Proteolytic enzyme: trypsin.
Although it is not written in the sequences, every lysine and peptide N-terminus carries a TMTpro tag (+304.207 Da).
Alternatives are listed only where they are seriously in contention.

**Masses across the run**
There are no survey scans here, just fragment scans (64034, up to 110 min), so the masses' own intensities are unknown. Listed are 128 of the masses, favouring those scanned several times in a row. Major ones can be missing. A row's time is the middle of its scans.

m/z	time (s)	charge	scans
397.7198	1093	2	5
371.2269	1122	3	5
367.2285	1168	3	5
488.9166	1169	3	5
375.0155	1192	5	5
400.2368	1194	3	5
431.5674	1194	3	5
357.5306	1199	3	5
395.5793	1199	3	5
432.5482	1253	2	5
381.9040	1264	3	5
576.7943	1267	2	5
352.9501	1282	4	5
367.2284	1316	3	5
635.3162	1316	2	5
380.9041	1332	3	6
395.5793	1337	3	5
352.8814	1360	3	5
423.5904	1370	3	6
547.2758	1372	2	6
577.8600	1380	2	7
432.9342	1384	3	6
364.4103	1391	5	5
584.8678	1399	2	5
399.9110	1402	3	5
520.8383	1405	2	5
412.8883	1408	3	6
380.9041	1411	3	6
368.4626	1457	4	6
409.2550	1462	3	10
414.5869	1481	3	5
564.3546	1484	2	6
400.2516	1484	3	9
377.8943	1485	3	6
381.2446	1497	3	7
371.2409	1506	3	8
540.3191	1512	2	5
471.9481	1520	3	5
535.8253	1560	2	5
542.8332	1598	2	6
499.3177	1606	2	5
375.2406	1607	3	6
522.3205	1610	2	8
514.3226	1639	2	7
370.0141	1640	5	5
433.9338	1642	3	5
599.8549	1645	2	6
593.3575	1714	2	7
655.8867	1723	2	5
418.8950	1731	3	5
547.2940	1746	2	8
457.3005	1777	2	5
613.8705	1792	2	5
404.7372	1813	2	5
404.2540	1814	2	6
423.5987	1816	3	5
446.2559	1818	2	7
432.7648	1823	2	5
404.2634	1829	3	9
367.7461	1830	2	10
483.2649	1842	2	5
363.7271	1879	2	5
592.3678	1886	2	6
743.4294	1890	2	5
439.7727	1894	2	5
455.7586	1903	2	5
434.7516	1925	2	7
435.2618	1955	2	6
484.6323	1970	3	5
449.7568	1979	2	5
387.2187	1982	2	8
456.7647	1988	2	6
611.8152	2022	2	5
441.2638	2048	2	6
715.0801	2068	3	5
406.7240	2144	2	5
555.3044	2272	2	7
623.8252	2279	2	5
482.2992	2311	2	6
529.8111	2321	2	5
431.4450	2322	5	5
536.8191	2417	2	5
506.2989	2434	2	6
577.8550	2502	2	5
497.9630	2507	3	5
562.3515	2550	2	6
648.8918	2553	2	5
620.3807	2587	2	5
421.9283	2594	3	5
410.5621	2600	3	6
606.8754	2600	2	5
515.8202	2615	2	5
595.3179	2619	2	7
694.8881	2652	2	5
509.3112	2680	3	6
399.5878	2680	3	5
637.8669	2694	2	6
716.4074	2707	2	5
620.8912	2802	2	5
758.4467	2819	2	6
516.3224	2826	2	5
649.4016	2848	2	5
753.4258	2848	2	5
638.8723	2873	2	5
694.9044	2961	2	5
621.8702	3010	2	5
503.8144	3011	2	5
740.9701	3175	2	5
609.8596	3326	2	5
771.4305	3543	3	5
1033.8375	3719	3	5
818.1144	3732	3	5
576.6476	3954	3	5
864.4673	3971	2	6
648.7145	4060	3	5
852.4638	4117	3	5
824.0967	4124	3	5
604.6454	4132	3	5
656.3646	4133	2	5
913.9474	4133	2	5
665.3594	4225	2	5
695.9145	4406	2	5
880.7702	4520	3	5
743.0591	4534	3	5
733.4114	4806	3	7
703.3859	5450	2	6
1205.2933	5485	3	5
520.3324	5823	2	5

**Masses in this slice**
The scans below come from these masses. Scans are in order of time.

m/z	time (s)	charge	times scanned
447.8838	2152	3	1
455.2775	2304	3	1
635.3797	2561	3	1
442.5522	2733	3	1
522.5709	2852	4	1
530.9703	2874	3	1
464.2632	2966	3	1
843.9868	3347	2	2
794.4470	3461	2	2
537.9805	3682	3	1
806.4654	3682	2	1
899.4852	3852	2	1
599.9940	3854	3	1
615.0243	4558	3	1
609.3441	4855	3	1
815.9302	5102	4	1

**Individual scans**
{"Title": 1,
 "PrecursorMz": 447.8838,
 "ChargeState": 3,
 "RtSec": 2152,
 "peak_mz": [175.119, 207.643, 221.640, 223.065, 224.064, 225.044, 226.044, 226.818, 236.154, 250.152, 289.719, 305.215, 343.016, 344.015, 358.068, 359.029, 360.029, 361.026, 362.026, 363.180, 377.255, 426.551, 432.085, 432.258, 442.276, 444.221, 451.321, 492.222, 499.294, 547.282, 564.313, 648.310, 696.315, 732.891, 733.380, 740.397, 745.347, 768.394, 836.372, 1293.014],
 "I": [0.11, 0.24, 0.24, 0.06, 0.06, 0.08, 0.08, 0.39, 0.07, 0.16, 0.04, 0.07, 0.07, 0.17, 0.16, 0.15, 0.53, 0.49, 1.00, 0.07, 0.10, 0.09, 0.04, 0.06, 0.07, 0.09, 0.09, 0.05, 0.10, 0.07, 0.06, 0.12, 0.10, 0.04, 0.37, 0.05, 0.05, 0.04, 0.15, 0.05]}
Explained peaks: 175.119 -> y1, 363.180 -> y3, 492.222 -> y4, 696.315 -> y6, 442.276 -> b1, 221.640 -> b1++, 499.294 -> b2, 250.152 -> b2++, 836.372 -> y8-CH4SO, 426.551 -> precursor-CH4SO+++, 305.215 -> tag ion
ID: HGM[Oxidation]GFEGMR - 0.90

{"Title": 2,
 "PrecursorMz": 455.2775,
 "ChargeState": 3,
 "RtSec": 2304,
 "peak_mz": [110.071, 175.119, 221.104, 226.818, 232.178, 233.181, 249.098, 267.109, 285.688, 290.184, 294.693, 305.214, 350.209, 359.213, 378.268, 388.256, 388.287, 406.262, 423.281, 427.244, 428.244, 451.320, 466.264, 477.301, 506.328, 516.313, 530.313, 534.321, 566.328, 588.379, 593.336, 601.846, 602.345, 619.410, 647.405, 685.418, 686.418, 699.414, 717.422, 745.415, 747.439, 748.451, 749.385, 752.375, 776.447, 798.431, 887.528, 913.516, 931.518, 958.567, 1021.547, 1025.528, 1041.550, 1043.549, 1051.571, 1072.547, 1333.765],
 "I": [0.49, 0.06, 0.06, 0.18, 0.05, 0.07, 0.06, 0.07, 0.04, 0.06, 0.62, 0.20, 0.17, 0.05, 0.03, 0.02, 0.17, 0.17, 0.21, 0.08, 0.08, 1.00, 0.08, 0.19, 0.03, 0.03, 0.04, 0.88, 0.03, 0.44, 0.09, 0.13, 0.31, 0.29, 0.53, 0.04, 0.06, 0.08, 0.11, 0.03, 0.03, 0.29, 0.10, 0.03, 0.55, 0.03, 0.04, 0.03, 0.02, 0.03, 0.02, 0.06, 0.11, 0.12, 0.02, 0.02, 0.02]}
Explained peaks: 451.320 -> y1, 588.379 -> y2, 294.693 -> y2++, 717.422 -> y3, 359.213 -> y3++, 887.528 -> y5, 958.567 -> y6, 406.262 -> b1, 477.301 -> b2, 534.321 -> b3, 647.405 -> b4, 776.447 -> b5, 699.414 -> y3-H2O, 350.209 -> y3-H2O++, 516.313 -> b3-H2O, 378.268 -> a1, 506.328 -> a3, 619.410 -> a4, 748.451 -> a5, 249.098 -> internal-EH-H2O, 267.109 -> internal-EH, 110.071 -> imm. H, 305.214 -> tag ion
ID: TAGLEHK - 0.99

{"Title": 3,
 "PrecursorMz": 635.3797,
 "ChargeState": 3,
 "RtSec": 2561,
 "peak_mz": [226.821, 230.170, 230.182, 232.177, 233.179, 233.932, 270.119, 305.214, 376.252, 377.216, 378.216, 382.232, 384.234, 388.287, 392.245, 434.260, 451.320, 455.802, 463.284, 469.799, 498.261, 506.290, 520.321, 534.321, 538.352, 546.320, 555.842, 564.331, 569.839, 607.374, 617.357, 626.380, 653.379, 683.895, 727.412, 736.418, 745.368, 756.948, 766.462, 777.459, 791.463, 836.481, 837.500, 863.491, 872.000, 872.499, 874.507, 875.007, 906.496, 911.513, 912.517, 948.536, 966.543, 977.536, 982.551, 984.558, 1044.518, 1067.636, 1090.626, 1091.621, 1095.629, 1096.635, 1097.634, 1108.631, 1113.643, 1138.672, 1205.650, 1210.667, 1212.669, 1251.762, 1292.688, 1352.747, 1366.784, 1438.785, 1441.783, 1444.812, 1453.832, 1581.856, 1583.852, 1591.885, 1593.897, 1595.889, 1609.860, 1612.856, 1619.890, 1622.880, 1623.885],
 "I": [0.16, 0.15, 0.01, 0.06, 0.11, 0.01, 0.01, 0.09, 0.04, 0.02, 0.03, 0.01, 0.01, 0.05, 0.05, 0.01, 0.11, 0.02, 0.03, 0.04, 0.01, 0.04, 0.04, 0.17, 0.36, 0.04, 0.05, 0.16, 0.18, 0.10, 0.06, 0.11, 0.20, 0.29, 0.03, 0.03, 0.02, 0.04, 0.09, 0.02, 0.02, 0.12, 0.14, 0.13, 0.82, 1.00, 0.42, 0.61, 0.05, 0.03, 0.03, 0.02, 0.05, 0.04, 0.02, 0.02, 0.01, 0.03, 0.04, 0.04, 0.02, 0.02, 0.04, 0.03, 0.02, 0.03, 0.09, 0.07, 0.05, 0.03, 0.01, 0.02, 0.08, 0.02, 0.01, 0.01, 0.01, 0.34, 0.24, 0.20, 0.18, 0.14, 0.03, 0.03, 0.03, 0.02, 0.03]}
Explained peaks: 451.320 -> y1, 538.352 -> y2, 653.379 -> y3, 766.462 -> y4, 837.500 -> y5, 966.543 -> y6, 756.948 -> y8++, 392.245 -> b1, 506.290 -> b2, 469.799 -> b3++, 1067.636 -> b4, 534.321 -> b4++, 1138.672 -> b5, 569.839 -> b5++, 1251.762 -> b6, 626.380 -> b6++, 1366.784 -> b7, 683.895 -> b7++, 727.412 -> b8++, 948.536 -> y6-H2O, 305.214 -> tag ion
ID: SNKEAIDSK - 0.99

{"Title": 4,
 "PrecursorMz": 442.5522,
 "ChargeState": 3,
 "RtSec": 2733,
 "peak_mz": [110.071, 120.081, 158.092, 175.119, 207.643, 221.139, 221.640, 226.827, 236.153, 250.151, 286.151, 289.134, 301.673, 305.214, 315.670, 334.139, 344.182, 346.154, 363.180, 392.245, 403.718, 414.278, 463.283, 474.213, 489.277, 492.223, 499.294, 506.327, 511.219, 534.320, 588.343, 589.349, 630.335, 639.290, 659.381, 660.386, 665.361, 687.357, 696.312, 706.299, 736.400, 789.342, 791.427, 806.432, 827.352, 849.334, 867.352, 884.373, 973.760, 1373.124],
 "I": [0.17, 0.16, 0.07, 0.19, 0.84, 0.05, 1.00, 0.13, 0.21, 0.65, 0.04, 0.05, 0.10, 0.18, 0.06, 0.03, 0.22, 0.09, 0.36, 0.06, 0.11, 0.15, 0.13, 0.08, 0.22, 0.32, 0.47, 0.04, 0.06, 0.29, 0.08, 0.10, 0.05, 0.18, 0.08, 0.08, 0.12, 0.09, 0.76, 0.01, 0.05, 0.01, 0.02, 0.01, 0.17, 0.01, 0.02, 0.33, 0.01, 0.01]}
Against scan 1, this peptide measures about 15.99 Da lighter. Shared peaks include that scan's b1++, b2, b2++, y1, y3, y4 and y6.
Explained peaks: 175.119 -> y1, 363.180 -> y3, 492.223 -> y4, 639.290 -> y5, 696.312 -> y6, 827.352 -> y7, 884.373 -> y8, 221.640 -> b1++, 499.294 -> b2, 250.151 -> b2++, 630.335 -> b3, 315.670 -> b3++, 687.357 -> b4, 344.182 -> b4++, 158.092 -> y1-NH3, 289.134 -> y2-NH3, 346.154 -> y3-NH3, 474.213 -> y4-H2O, 867.352 -> y8-NH3, 414.278 -> a1, 334.139 -> internal-GFE, 110.071 -> imm. H, 120.081 -> imm. F, 305.214 -> tag ion
ID: HGMGFEGMR - 0.99
Likely co-fragmented peptide: SAAMAVSVQR/3 at m/z 441.92, with 463.283 -> b2, 489.277 -> y4, 534.320 -> b3, 588.343 -> y5, 659.381 -> y6, 665.361 -> b4, 736.400 -> b5

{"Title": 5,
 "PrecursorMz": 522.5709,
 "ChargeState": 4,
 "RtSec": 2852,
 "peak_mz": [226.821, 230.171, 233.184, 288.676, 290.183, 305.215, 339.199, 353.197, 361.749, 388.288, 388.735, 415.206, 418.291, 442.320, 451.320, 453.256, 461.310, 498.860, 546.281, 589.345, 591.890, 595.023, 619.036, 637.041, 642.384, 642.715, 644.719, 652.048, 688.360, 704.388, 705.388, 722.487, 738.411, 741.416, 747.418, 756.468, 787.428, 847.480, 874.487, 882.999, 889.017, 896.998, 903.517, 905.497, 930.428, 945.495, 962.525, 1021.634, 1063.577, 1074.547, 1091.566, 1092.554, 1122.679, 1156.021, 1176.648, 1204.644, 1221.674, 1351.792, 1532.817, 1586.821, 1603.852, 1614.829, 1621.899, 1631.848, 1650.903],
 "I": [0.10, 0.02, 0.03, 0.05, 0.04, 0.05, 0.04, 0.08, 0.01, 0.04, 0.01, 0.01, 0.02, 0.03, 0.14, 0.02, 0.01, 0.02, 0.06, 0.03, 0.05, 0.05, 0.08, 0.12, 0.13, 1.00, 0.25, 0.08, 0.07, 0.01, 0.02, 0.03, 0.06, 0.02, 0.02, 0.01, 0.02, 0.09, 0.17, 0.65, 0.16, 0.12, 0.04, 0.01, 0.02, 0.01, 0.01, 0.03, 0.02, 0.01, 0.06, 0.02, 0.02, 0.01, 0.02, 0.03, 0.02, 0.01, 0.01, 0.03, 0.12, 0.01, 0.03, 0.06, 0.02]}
Explained peaks: 451.320 -> y1, 442.320 -> y2++, 498.860 -> y3++, 591.890 -> y5++, 756.468 -> y8++, 288.676 -> b2++, 705.388 -> b3, 353.197 -> b3++, 905.497 -> b5, 453.256 -> b5++, 962.525 -> b6, 1091.566 -> b7, 546.281 -> b7++, 1204.644 -> b8, 688.360 -> b3-NH3, 787.428 -> b4-NH3, 945.495 -> b6-NH3, 1074.547 -> b7-NH3, 1063.577 -> a7, 305.215 -> tag ion
ID: RDEVTGELKK - 0.99

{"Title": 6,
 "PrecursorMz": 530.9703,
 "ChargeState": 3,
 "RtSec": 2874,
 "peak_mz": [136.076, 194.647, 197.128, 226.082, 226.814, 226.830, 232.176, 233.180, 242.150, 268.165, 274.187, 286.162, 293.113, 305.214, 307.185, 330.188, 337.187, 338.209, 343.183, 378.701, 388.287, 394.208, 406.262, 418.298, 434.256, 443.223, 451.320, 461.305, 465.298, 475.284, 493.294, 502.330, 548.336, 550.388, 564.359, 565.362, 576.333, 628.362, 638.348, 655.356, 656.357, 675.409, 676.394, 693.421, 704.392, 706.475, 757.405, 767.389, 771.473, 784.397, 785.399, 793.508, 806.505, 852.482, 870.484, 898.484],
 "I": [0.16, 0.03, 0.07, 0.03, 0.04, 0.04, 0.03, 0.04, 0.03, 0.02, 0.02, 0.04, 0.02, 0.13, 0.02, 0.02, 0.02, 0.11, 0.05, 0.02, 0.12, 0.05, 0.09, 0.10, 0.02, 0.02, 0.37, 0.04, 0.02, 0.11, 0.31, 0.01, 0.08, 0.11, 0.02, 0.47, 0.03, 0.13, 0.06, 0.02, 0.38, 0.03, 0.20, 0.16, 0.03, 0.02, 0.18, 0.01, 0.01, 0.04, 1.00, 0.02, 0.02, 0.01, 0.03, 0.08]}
Explained peaks: 451.320 -> y1, 565.362 -> y2, 693.421 -> y3, 806.505 -> y4, 406.262 -> b1, 493.294 -> b2, 656.357 -> b3, 785.399 -> b4, 898.484 -> b5, 548.336 -> y2-NH3, 675.409 -> y3-H2O, 676.394 -> y3-NH3, 475.284 -> b2-H2O, 638.348 -> b3-H2O, 767.389 -> b4-H2O, 465.298 -> a2, 628.362 -> a3, 757.405 -> a4, 870.484 -> a5, 242.150 -> internal-IQ, 293.113 -> internal-YE, 136.076 -> imm. Y, 305.214 -> tag ion
ID: TSYEIQNK - 0.99

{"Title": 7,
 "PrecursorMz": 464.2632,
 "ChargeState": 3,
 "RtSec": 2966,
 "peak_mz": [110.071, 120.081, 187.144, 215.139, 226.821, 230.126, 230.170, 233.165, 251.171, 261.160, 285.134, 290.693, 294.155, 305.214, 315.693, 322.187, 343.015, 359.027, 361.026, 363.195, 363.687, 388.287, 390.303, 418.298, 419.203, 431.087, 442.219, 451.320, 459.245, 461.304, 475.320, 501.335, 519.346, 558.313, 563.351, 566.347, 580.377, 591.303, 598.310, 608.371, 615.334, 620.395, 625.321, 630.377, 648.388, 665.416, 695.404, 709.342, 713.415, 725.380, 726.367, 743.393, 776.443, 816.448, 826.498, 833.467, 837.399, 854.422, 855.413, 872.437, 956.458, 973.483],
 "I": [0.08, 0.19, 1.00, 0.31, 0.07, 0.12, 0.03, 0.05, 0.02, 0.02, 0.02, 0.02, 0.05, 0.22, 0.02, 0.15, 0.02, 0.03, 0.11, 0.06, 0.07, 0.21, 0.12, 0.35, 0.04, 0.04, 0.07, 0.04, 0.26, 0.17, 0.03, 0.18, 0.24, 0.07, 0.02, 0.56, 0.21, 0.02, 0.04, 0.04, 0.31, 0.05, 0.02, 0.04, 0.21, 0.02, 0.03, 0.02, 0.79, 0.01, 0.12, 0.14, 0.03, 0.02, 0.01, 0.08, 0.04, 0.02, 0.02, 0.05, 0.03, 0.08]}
Explained peaks: 322.187 -> y2, 459.245 -> y3, 230.126 -> y3++, 558.313 -> y4, 615.334 -> y5, 743.393 -> y6, 872.437 -> y7, 973.483 -> y8, 418.298 -> b1, 519.346 -> b2, 648.388 -> b3, 776.443 -> b4, 833.467 -> b5, 442.219 -> y3-NH3, 598.310 -> y5-NH3, 726.367 -> y6-NH3, 363.687 -> y6-NH3++, 854.422 -> y7-H2O, 855.413 -> y7-NH3, 956.458 -> y8-NH3, 501.335 -> b2-H2O, 630.377 -> b3-H2O, 816.448 -> b5-NH3, 390.303 -> a1, 620.395 -> a3, 285.134 -> internal-HF, 294.155 -> internal-GVH, 110.071 -> imm. H, 120.081 -> imm. F, 305.214 -> tag ion
ID: ITEQGVHFR - 0.99

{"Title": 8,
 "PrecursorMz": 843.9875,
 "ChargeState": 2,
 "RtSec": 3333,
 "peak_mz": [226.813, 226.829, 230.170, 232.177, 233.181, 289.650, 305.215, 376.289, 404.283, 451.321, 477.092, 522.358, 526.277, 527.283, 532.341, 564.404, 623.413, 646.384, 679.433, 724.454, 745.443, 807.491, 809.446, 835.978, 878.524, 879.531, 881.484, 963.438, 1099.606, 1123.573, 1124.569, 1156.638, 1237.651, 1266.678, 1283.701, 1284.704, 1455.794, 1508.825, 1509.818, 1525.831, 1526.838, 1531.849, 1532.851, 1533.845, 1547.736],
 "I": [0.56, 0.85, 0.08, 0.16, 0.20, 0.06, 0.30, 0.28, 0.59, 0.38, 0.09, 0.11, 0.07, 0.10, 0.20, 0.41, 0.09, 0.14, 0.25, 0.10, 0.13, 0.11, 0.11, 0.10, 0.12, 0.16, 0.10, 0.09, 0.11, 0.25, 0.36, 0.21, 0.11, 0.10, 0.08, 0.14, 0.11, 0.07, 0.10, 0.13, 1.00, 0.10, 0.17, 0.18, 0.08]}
Explained peaks: 451.321 -> y1, 564.404 -> y2, 679.433 -> y3, 807.491 -> y4, 878.524 -> y5, 1283.701 -> y9, 404.283 -> b1, 532.341 -> b2, 646.384 -> b4, 809.446 -> b5, 1123.573 -> b8, 376.289 -> a1, 305.215 -> tag ion
ID: VQGGYAQDLK - 0.99

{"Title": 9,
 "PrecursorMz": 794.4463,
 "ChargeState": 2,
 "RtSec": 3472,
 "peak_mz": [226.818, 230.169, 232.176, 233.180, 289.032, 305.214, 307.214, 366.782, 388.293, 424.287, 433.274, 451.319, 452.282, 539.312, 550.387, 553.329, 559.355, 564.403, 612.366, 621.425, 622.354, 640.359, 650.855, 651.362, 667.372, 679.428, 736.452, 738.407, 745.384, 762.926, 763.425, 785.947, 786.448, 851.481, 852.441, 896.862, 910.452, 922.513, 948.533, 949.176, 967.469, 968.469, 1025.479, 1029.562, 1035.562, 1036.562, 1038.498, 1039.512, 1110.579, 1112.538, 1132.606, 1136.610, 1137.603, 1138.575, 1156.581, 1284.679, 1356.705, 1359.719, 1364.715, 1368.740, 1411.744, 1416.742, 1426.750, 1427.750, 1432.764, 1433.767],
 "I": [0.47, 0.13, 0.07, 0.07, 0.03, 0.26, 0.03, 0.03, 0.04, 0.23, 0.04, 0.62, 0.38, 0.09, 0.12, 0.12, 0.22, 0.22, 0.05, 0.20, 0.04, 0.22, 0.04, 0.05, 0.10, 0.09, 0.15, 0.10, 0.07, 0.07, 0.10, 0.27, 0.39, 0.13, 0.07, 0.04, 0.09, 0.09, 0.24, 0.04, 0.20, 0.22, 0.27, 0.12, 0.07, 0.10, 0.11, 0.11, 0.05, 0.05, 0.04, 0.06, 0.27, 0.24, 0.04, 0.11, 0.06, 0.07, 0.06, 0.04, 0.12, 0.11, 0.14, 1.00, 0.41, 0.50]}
Explained peaks: 451.319 -> y1, 550.387 -> y2, 621.425 -> y3, 736.452 -> y4, 851.481 -> y5, 948.533 -> y6, 1035.562 -> y7, 1136.610 -> y8, 452.282 -> b1, 553.329 -> b2, 640.359 -> b3, 852.441 -> b5, 967.469 -> b6, 1038.498 -> b7, 622.354 -> b3-H2O, 424.287 -> a1, 612.366 -> a3, 305.214 -> tag ion, 968.469 -> b6 13C
ID: FTSPDDAVK - 0.99

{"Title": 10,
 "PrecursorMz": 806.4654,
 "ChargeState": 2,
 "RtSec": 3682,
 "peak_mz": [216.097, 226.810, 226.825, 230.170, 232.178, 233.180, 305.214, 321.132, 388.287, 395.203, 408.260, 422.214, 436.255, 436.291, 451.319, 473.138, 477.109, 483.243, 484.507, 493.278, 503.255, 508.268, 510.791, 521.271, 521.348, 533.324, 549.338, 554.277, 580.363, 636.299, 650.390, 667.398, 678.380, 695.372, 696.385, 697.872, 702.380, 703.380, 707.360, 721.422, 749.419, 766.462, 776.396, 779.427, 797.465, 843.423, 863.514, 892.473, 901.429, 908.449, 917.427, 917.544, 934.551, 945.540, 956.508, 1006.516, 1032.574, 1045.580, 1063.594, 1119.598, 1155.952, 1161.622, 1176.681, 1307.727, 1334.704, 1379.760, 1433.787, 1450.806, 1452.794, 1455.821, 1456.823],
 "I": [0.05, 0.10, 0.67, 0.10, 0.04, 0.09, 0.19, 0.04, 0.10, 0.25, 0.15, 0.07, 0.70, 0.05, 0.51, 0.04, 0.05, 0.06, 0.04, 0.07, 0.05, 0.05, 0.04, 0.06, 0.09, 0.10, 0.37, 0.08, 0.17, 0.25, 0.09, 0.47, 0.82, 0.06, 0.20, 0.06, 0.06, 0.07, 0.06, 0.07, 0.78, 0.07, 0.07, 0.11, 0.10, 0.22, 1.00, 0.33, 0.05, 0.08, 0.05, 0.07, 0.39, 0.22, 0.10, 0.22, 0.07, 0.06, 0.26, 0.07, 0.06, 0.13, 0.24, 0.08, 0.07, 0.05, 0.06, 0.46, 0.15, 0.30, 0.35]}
Explained peaks: 451.319 -> y1, 580.363 -> y2, 667.398 -> y3, 766.462 -> y4, 863.514 -> y5, 934.551 -> y6, 1063.594 -> y7, 1176.681 -> y8, 436.255 -> b1, 549.338 -> b2, 678.380 -> b3, 749.419 -> b4, 945.540 -> b6, 1032.574 -> b7, 1161.622 -> b8, 1045.580 -> y7-H2O, 408.260 -> a1, 521.348 -> a2, 650.390 -> a3, 721.422 -> a4, 917.544 -> a6, 797.465 -> precursor-H2O++, 305.214 -> tag ion
ID: MIEAPVSEK - 0.99
Likely co-fragmented peptide: VEYM[Oxidation]LQSQINPQLAGHGGR/3 at m/z 806.75, with 483.243 -> y5, 533.324 -> b2, 554.277 -> y6, 696.385 -> b3, 843.423 -> b4, 892.473 -> y9, 956.508 -> b5, 1006.516 -> y10, 1119.598 -> y11

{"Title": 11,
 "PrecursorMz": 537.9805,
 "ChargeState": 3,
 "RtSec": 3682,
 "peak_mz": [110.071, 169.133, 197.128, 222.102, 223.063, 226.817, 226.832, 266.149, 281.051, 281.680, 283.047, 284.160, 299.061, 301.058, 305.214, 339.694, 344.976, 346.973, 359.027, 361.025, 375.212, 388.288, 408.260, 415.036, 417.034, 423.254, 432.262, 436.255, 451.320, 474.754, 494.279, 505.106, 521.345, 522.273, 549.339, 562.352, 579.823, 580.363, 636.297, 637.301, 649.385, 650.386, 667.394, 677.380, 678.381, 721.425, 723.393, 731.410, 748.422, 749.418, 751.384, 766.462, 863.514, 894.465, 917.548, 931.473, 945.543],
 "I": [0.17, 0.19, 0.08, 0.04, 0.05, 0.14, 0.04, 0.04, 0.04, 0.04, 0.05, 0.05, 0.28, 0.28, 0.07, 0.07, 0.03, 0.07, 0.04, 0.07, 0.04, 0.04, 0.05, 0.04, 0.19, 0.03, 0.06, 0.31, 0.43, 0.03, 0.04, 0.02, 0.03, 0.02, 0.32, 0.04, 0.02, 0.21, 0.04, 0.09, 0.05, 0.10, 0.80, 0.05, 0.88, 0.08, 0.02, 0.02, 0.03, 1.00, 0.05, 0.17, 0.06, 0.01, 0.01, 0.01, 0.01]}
The same neutral mass as scan 10, at another charge and at about the same time. Shared peaks include scan 10's b3, b4, b6, y1, y2, y3, y4 and y5.
Explained peaks: 451.320 -> y1, 580.363 -> y2, 667.394 -> y3, 766.462 -> y4, 863.514 -> y5, 432.262 -> y5++, 436.255 -> b1, 549.339 -> b2, 678.381 -> b3, 749.418 -> b4, 945.543 -> b6, 562.352 -> y2-H2O, 281.680 -> y2-H2O++, 649.385 -> y3-H2O, 423.254 -> y5-H2O++, 731.410 -> b4-H2O, 408.260 -> a1, 521.345 -> a2, 650.386 -> a3, 721.425 -> a4, 917.548 -> a6, 169.133 -> internal-PV-CO, 197.128 -> internal-PV, 266.149 -> internal-PVS-H2O, 284.160 -> internal-PVS, 305.214 -> tag ion
ID: MIEAPVSEK - 0.99

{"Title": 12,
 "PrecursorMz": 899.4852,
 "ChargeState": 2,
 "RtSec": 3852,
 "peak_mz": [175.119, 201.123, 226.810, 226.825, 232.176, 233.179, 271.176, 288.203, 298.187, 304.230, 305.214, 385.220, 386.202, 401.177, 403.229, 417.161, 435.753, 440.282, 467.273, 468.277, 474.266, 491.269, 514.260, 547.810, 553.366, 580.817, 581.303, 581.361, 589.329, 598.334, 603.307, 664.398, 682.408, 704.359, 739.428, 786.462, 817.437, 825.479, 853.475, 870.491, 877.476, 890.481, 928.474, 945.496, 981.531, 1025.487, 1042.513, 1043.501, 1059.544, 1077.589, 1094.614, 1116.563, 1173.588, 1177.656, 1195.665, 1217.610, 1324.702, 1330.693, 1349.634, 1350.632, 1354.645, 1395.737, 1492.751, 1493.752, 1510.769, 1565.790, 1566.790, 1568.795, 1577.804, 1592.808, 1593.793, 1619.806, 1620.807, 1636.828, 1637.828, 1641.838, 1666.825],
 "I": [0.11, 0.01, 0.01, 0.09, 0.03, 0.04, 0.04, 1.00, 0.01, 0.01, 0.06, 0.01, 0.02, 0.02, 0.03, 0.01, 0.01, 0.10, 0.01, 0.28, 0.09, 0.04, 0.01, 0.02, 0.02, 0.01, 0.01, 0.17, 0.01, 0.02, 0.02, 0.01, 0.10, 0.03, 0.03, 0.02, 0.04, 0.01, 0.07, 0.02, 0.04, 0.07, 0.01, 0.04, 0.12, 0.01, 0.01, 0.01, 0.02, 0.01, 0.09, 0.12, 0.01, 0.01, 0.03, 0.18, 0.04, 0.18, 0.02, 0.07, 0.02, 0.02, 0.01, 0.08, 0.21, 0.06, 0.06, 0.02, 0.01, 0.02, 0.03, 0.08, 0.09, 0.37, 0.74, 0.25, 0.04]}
Explained peaks: 175.119 -> y1, 288.203 -> y2, 403.229 -> y3, 474.266 -> y4, 603.307 -> y5, 704.359 -> y6, 817.437 -> y7, 945.496 -> y8, 1059.544 -> y9, 1116.563 -> y10, 1217.610 -> y11, 1330.693 -> y12, 468.277 -> b1, 581.361 -> b2, 682.408 -> b3, 739.428 -> b4, 853.475 -> b5, 981.531 -> b6, 1094.614 -> b7, 1195.665 -> b8, 1324.702 -> b9, 1395.737 -> b10, 1510.769 -> b11, 271.176 -> y2-NH3, 385.220 -> y3-H2O, 386.202 -> y3-NH3, 928.474 -> y8-NH3, 1042.513 -> y9-NH3, 664.398 -> b3-H2O, 1077.589 -> b7-NH3, 1177.656 -> b8-H2O, 1492.751 -> b11-H2O, 1493.752 -> b11-NH3, 440.282 -> a1, 553.366 -> a2, 825.479 -> a5, 890.481 -> precursor-H2O++, 401.177 -> internal-TGNQ, 417.161 -> internal-TEAD, 305.214 -> tag ion
ID: YLTGNQLTEADIR - 0.99

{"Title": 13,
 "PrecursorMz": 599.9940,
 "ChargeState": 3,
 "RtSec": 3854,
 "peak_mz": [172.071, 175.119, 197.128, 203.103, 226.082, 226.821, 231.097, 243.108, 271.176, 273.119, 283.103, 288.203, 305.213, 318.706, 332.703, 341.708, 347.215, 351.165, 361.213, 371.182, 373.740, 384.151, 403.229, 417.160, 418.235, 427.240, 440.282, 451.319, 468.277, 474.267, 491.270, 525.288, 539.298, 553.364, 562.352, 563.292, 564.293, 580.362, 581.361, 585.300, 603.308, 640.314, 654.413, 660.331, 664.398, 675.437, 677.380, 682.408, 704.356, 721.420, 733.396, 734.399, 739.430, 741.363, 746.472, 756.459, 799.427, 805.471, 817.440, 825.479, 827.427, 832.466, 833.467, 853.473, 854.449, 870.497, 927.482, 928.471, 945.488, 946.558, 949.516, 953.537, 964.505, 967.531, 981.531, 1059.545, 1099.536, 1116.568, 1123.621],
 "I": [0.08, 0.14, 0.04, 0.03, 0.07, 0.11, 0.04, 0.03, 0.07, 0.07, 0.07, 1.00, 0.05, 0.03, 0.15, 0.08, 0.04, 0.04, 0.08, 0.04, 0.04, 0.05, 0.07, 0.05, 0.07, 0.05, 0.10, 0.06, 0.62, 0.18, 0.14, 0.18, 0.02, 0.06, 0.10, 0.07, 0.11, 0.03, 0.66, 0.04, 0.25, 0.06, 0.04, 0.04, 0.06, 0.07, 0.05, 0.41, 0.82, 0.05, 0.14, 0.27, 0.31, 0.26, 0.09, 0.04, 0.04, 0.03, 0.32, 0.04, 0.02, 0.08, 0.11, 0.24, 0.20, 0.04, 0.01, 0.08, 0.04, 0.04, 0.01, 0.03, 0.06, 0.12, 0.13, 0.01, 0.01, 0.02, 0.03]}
Same neutral mass as scan 12, in a different charge state and at about the same time. Shared peaks include that scan's y2, y3, y4, y5, y6, y7, y9 and y10.
Explained peaks: 175.119 -> y1, 288.203 -> y2, 403.229 -> y3, 474.267 -> y4, 603.308 -> y5, 704.356 -> y6, 817.440 -> y7, 1059.545 -> y9, 1116.568 -> y10, 468.277 -> b1, 581.361 -> b2, 682.408 -> b3, 739.430 -> b4, 853.473 -> b5, 981.531 -> b6, 271.176 -> y2-NH3, 585.300 -> y5-H2O, 799.427 -> y7-H2O, 927.482 -> y8-H2O, 928.471 -> y8-NH3, 1099.536 -> y10-NH3, 664.398 -> b3-H2O, 721.420 -> b4-H2O, 964.505 -> b6-NH3, 440.282 -> a1, 553.364 -> a2, 654.413 -> a3, 825.479 -> a5, 953.537 -> a6, 172.071 -> internal-GN, 203.103 -> internal-TE-CO, 231.097 -> internal-TE, 243.108 -> internal-NQ, 273.119 -> internal-TGN, 417.160 -> internal-TEAD, 305.213 -> tag ion
ID: YLTGNQLTEADIR - 0.99
Likely co-fragmented peptide: DSGLGVLITDHNVR/3 at m/z 600.67, with 525.288 -> y4, 564.293 -> b3, 640.314 -> y5, 677.380 -> b4, 734.399 -> b5, 741.363 -> y6, 833.467 -> b6, 854.449 -> y7, 946.558 -> b7, 967.531 -> y8, 1123.621 -> y10

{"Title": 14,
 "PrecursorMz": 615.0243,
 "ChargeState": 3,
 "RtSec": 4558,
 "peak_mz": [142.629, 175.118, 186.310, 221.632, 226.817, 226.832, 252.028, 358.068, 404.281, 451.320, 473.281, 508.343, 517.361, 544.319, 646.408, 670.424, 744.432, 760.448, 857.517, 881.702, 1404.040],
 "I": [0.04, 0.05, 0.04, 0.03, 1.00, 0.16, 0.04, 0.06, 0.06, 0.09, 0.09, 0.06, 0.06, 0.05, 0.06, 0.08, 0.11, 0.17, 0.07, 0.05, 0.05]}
Explained peaks: 175.118 -> y1, 473.281 -> y5, 544.319 -> y6, 744.432 -> y8, 404.281 -> b1, 517.361 -> b2, 646.408 -> b3, 760.448 -> b4
ID: VIQ[Deamidated]NPELSLAGGAIR - 0.90; or VIQN[Deamidated]PELSLAGGAIR - 0.05

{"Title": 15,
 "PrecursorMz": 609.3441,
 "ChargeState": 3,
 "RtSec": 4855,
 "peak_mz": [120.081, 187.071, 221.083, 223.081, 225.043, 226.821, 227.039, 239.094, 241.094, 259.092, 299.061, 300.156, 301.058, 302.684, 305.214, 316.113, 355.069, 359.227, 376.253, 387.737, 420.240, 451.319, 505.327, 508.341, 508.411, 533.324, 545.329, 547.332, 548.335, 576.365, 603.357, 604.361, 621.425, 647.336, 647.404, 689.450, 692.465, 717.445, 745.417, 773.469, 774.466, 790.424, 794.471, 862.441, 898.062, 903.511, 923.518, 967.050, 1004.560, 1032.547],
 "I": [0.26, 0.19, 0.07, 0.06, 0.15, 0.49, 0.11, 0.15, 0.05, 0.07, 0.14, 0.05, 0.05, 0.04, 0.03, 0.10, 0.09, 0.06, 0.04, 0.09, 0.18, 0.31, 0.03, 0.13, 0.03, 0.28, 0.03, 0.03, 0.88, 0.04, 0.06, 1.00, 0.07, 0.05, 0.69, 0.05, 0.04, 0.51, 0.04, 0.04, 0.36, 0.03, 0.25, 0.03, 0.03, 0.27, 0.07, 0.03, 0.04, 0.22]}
Explained peaks: 451.319 -> y1, 548.335 -> y2, 647.404 -> y3, 794.471 -> y4, 923.518 -> y5, 420.240 -> b1, 533.324 -> b2, 604.361 -> b3, 717.445 -> b4, 774.466 -> b5, 903.511 -> b6, 1032.547 -> b7, 505.327 -> a2, 576.365 -> a3, 689.450 -> a4, 1004.560 -> a7, 187.071 -> internal-GE, 259.092 -> internal-EE, 300.156 -> internal-LGE, 316.113 -> internal-GEE, 120.081 -> imm. F, 305.214 -> tag ion
ID: DIALGEEFVN[Ammonia-loss]K - 0.75

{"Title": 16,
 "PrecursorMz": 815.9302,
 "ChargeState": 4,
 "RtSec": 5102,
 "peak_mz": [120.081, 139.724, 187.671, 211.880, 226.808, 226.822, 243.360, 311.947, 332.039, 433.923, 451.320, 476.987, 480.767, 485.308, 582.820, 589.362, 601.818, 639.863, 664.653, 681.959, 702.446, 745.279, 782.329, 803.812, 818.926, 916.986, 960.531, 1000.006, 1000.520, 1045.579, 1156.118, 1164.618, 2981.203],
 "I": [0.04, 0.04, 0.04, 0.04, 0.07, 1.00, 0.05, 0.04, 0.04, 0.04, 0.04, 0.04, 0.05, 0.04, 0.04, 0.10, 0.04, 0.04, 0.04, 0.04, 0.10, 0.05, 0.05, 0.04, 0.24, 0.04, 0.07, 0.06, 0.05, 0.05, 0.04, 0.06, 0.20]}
Explained peaks: 818.926 -> y13++, 589.362 -> b3, 702.446 -> b4, 960.531 -> b6, 1164.618 -> b8, 120.081 -> imm. F
ID: QGVLEEFGVTM[Oxidation]IGATADAIDKAEDR - 0.60

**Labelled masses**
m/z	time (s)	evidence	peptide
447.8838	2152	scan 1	HGM[Oxidation]GFEGMR
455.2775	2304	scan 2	TAGLEHK
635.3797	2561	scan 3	SNKEAIDSK
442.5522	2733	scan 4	HGMGFEGMR
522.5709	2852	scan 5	RDEVTGELKK
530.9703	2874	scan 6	TSYEIQNK
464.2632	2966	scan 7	ITEQGVHFR
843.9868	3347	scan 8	VQGGYAQDLK
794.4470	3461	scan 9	FTSPDDAVK
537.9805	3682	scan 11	MIEAPVSEK
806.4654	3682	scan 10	MIEAPVSEK
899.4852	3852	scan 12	YLTGNQLTEADIR
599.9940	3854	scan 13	YLTGNQLTEADIR
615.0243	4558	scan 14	VIQ[Deamidated]NPELSLAGGAIR (site uncertain)
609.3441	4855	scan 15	DIALGEEFVN[Ammonia-loss]K (uncertain)
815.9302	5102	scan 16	QGVLEEFGVTM[Oxidation]IGATADAIDKAEDR (uncertain)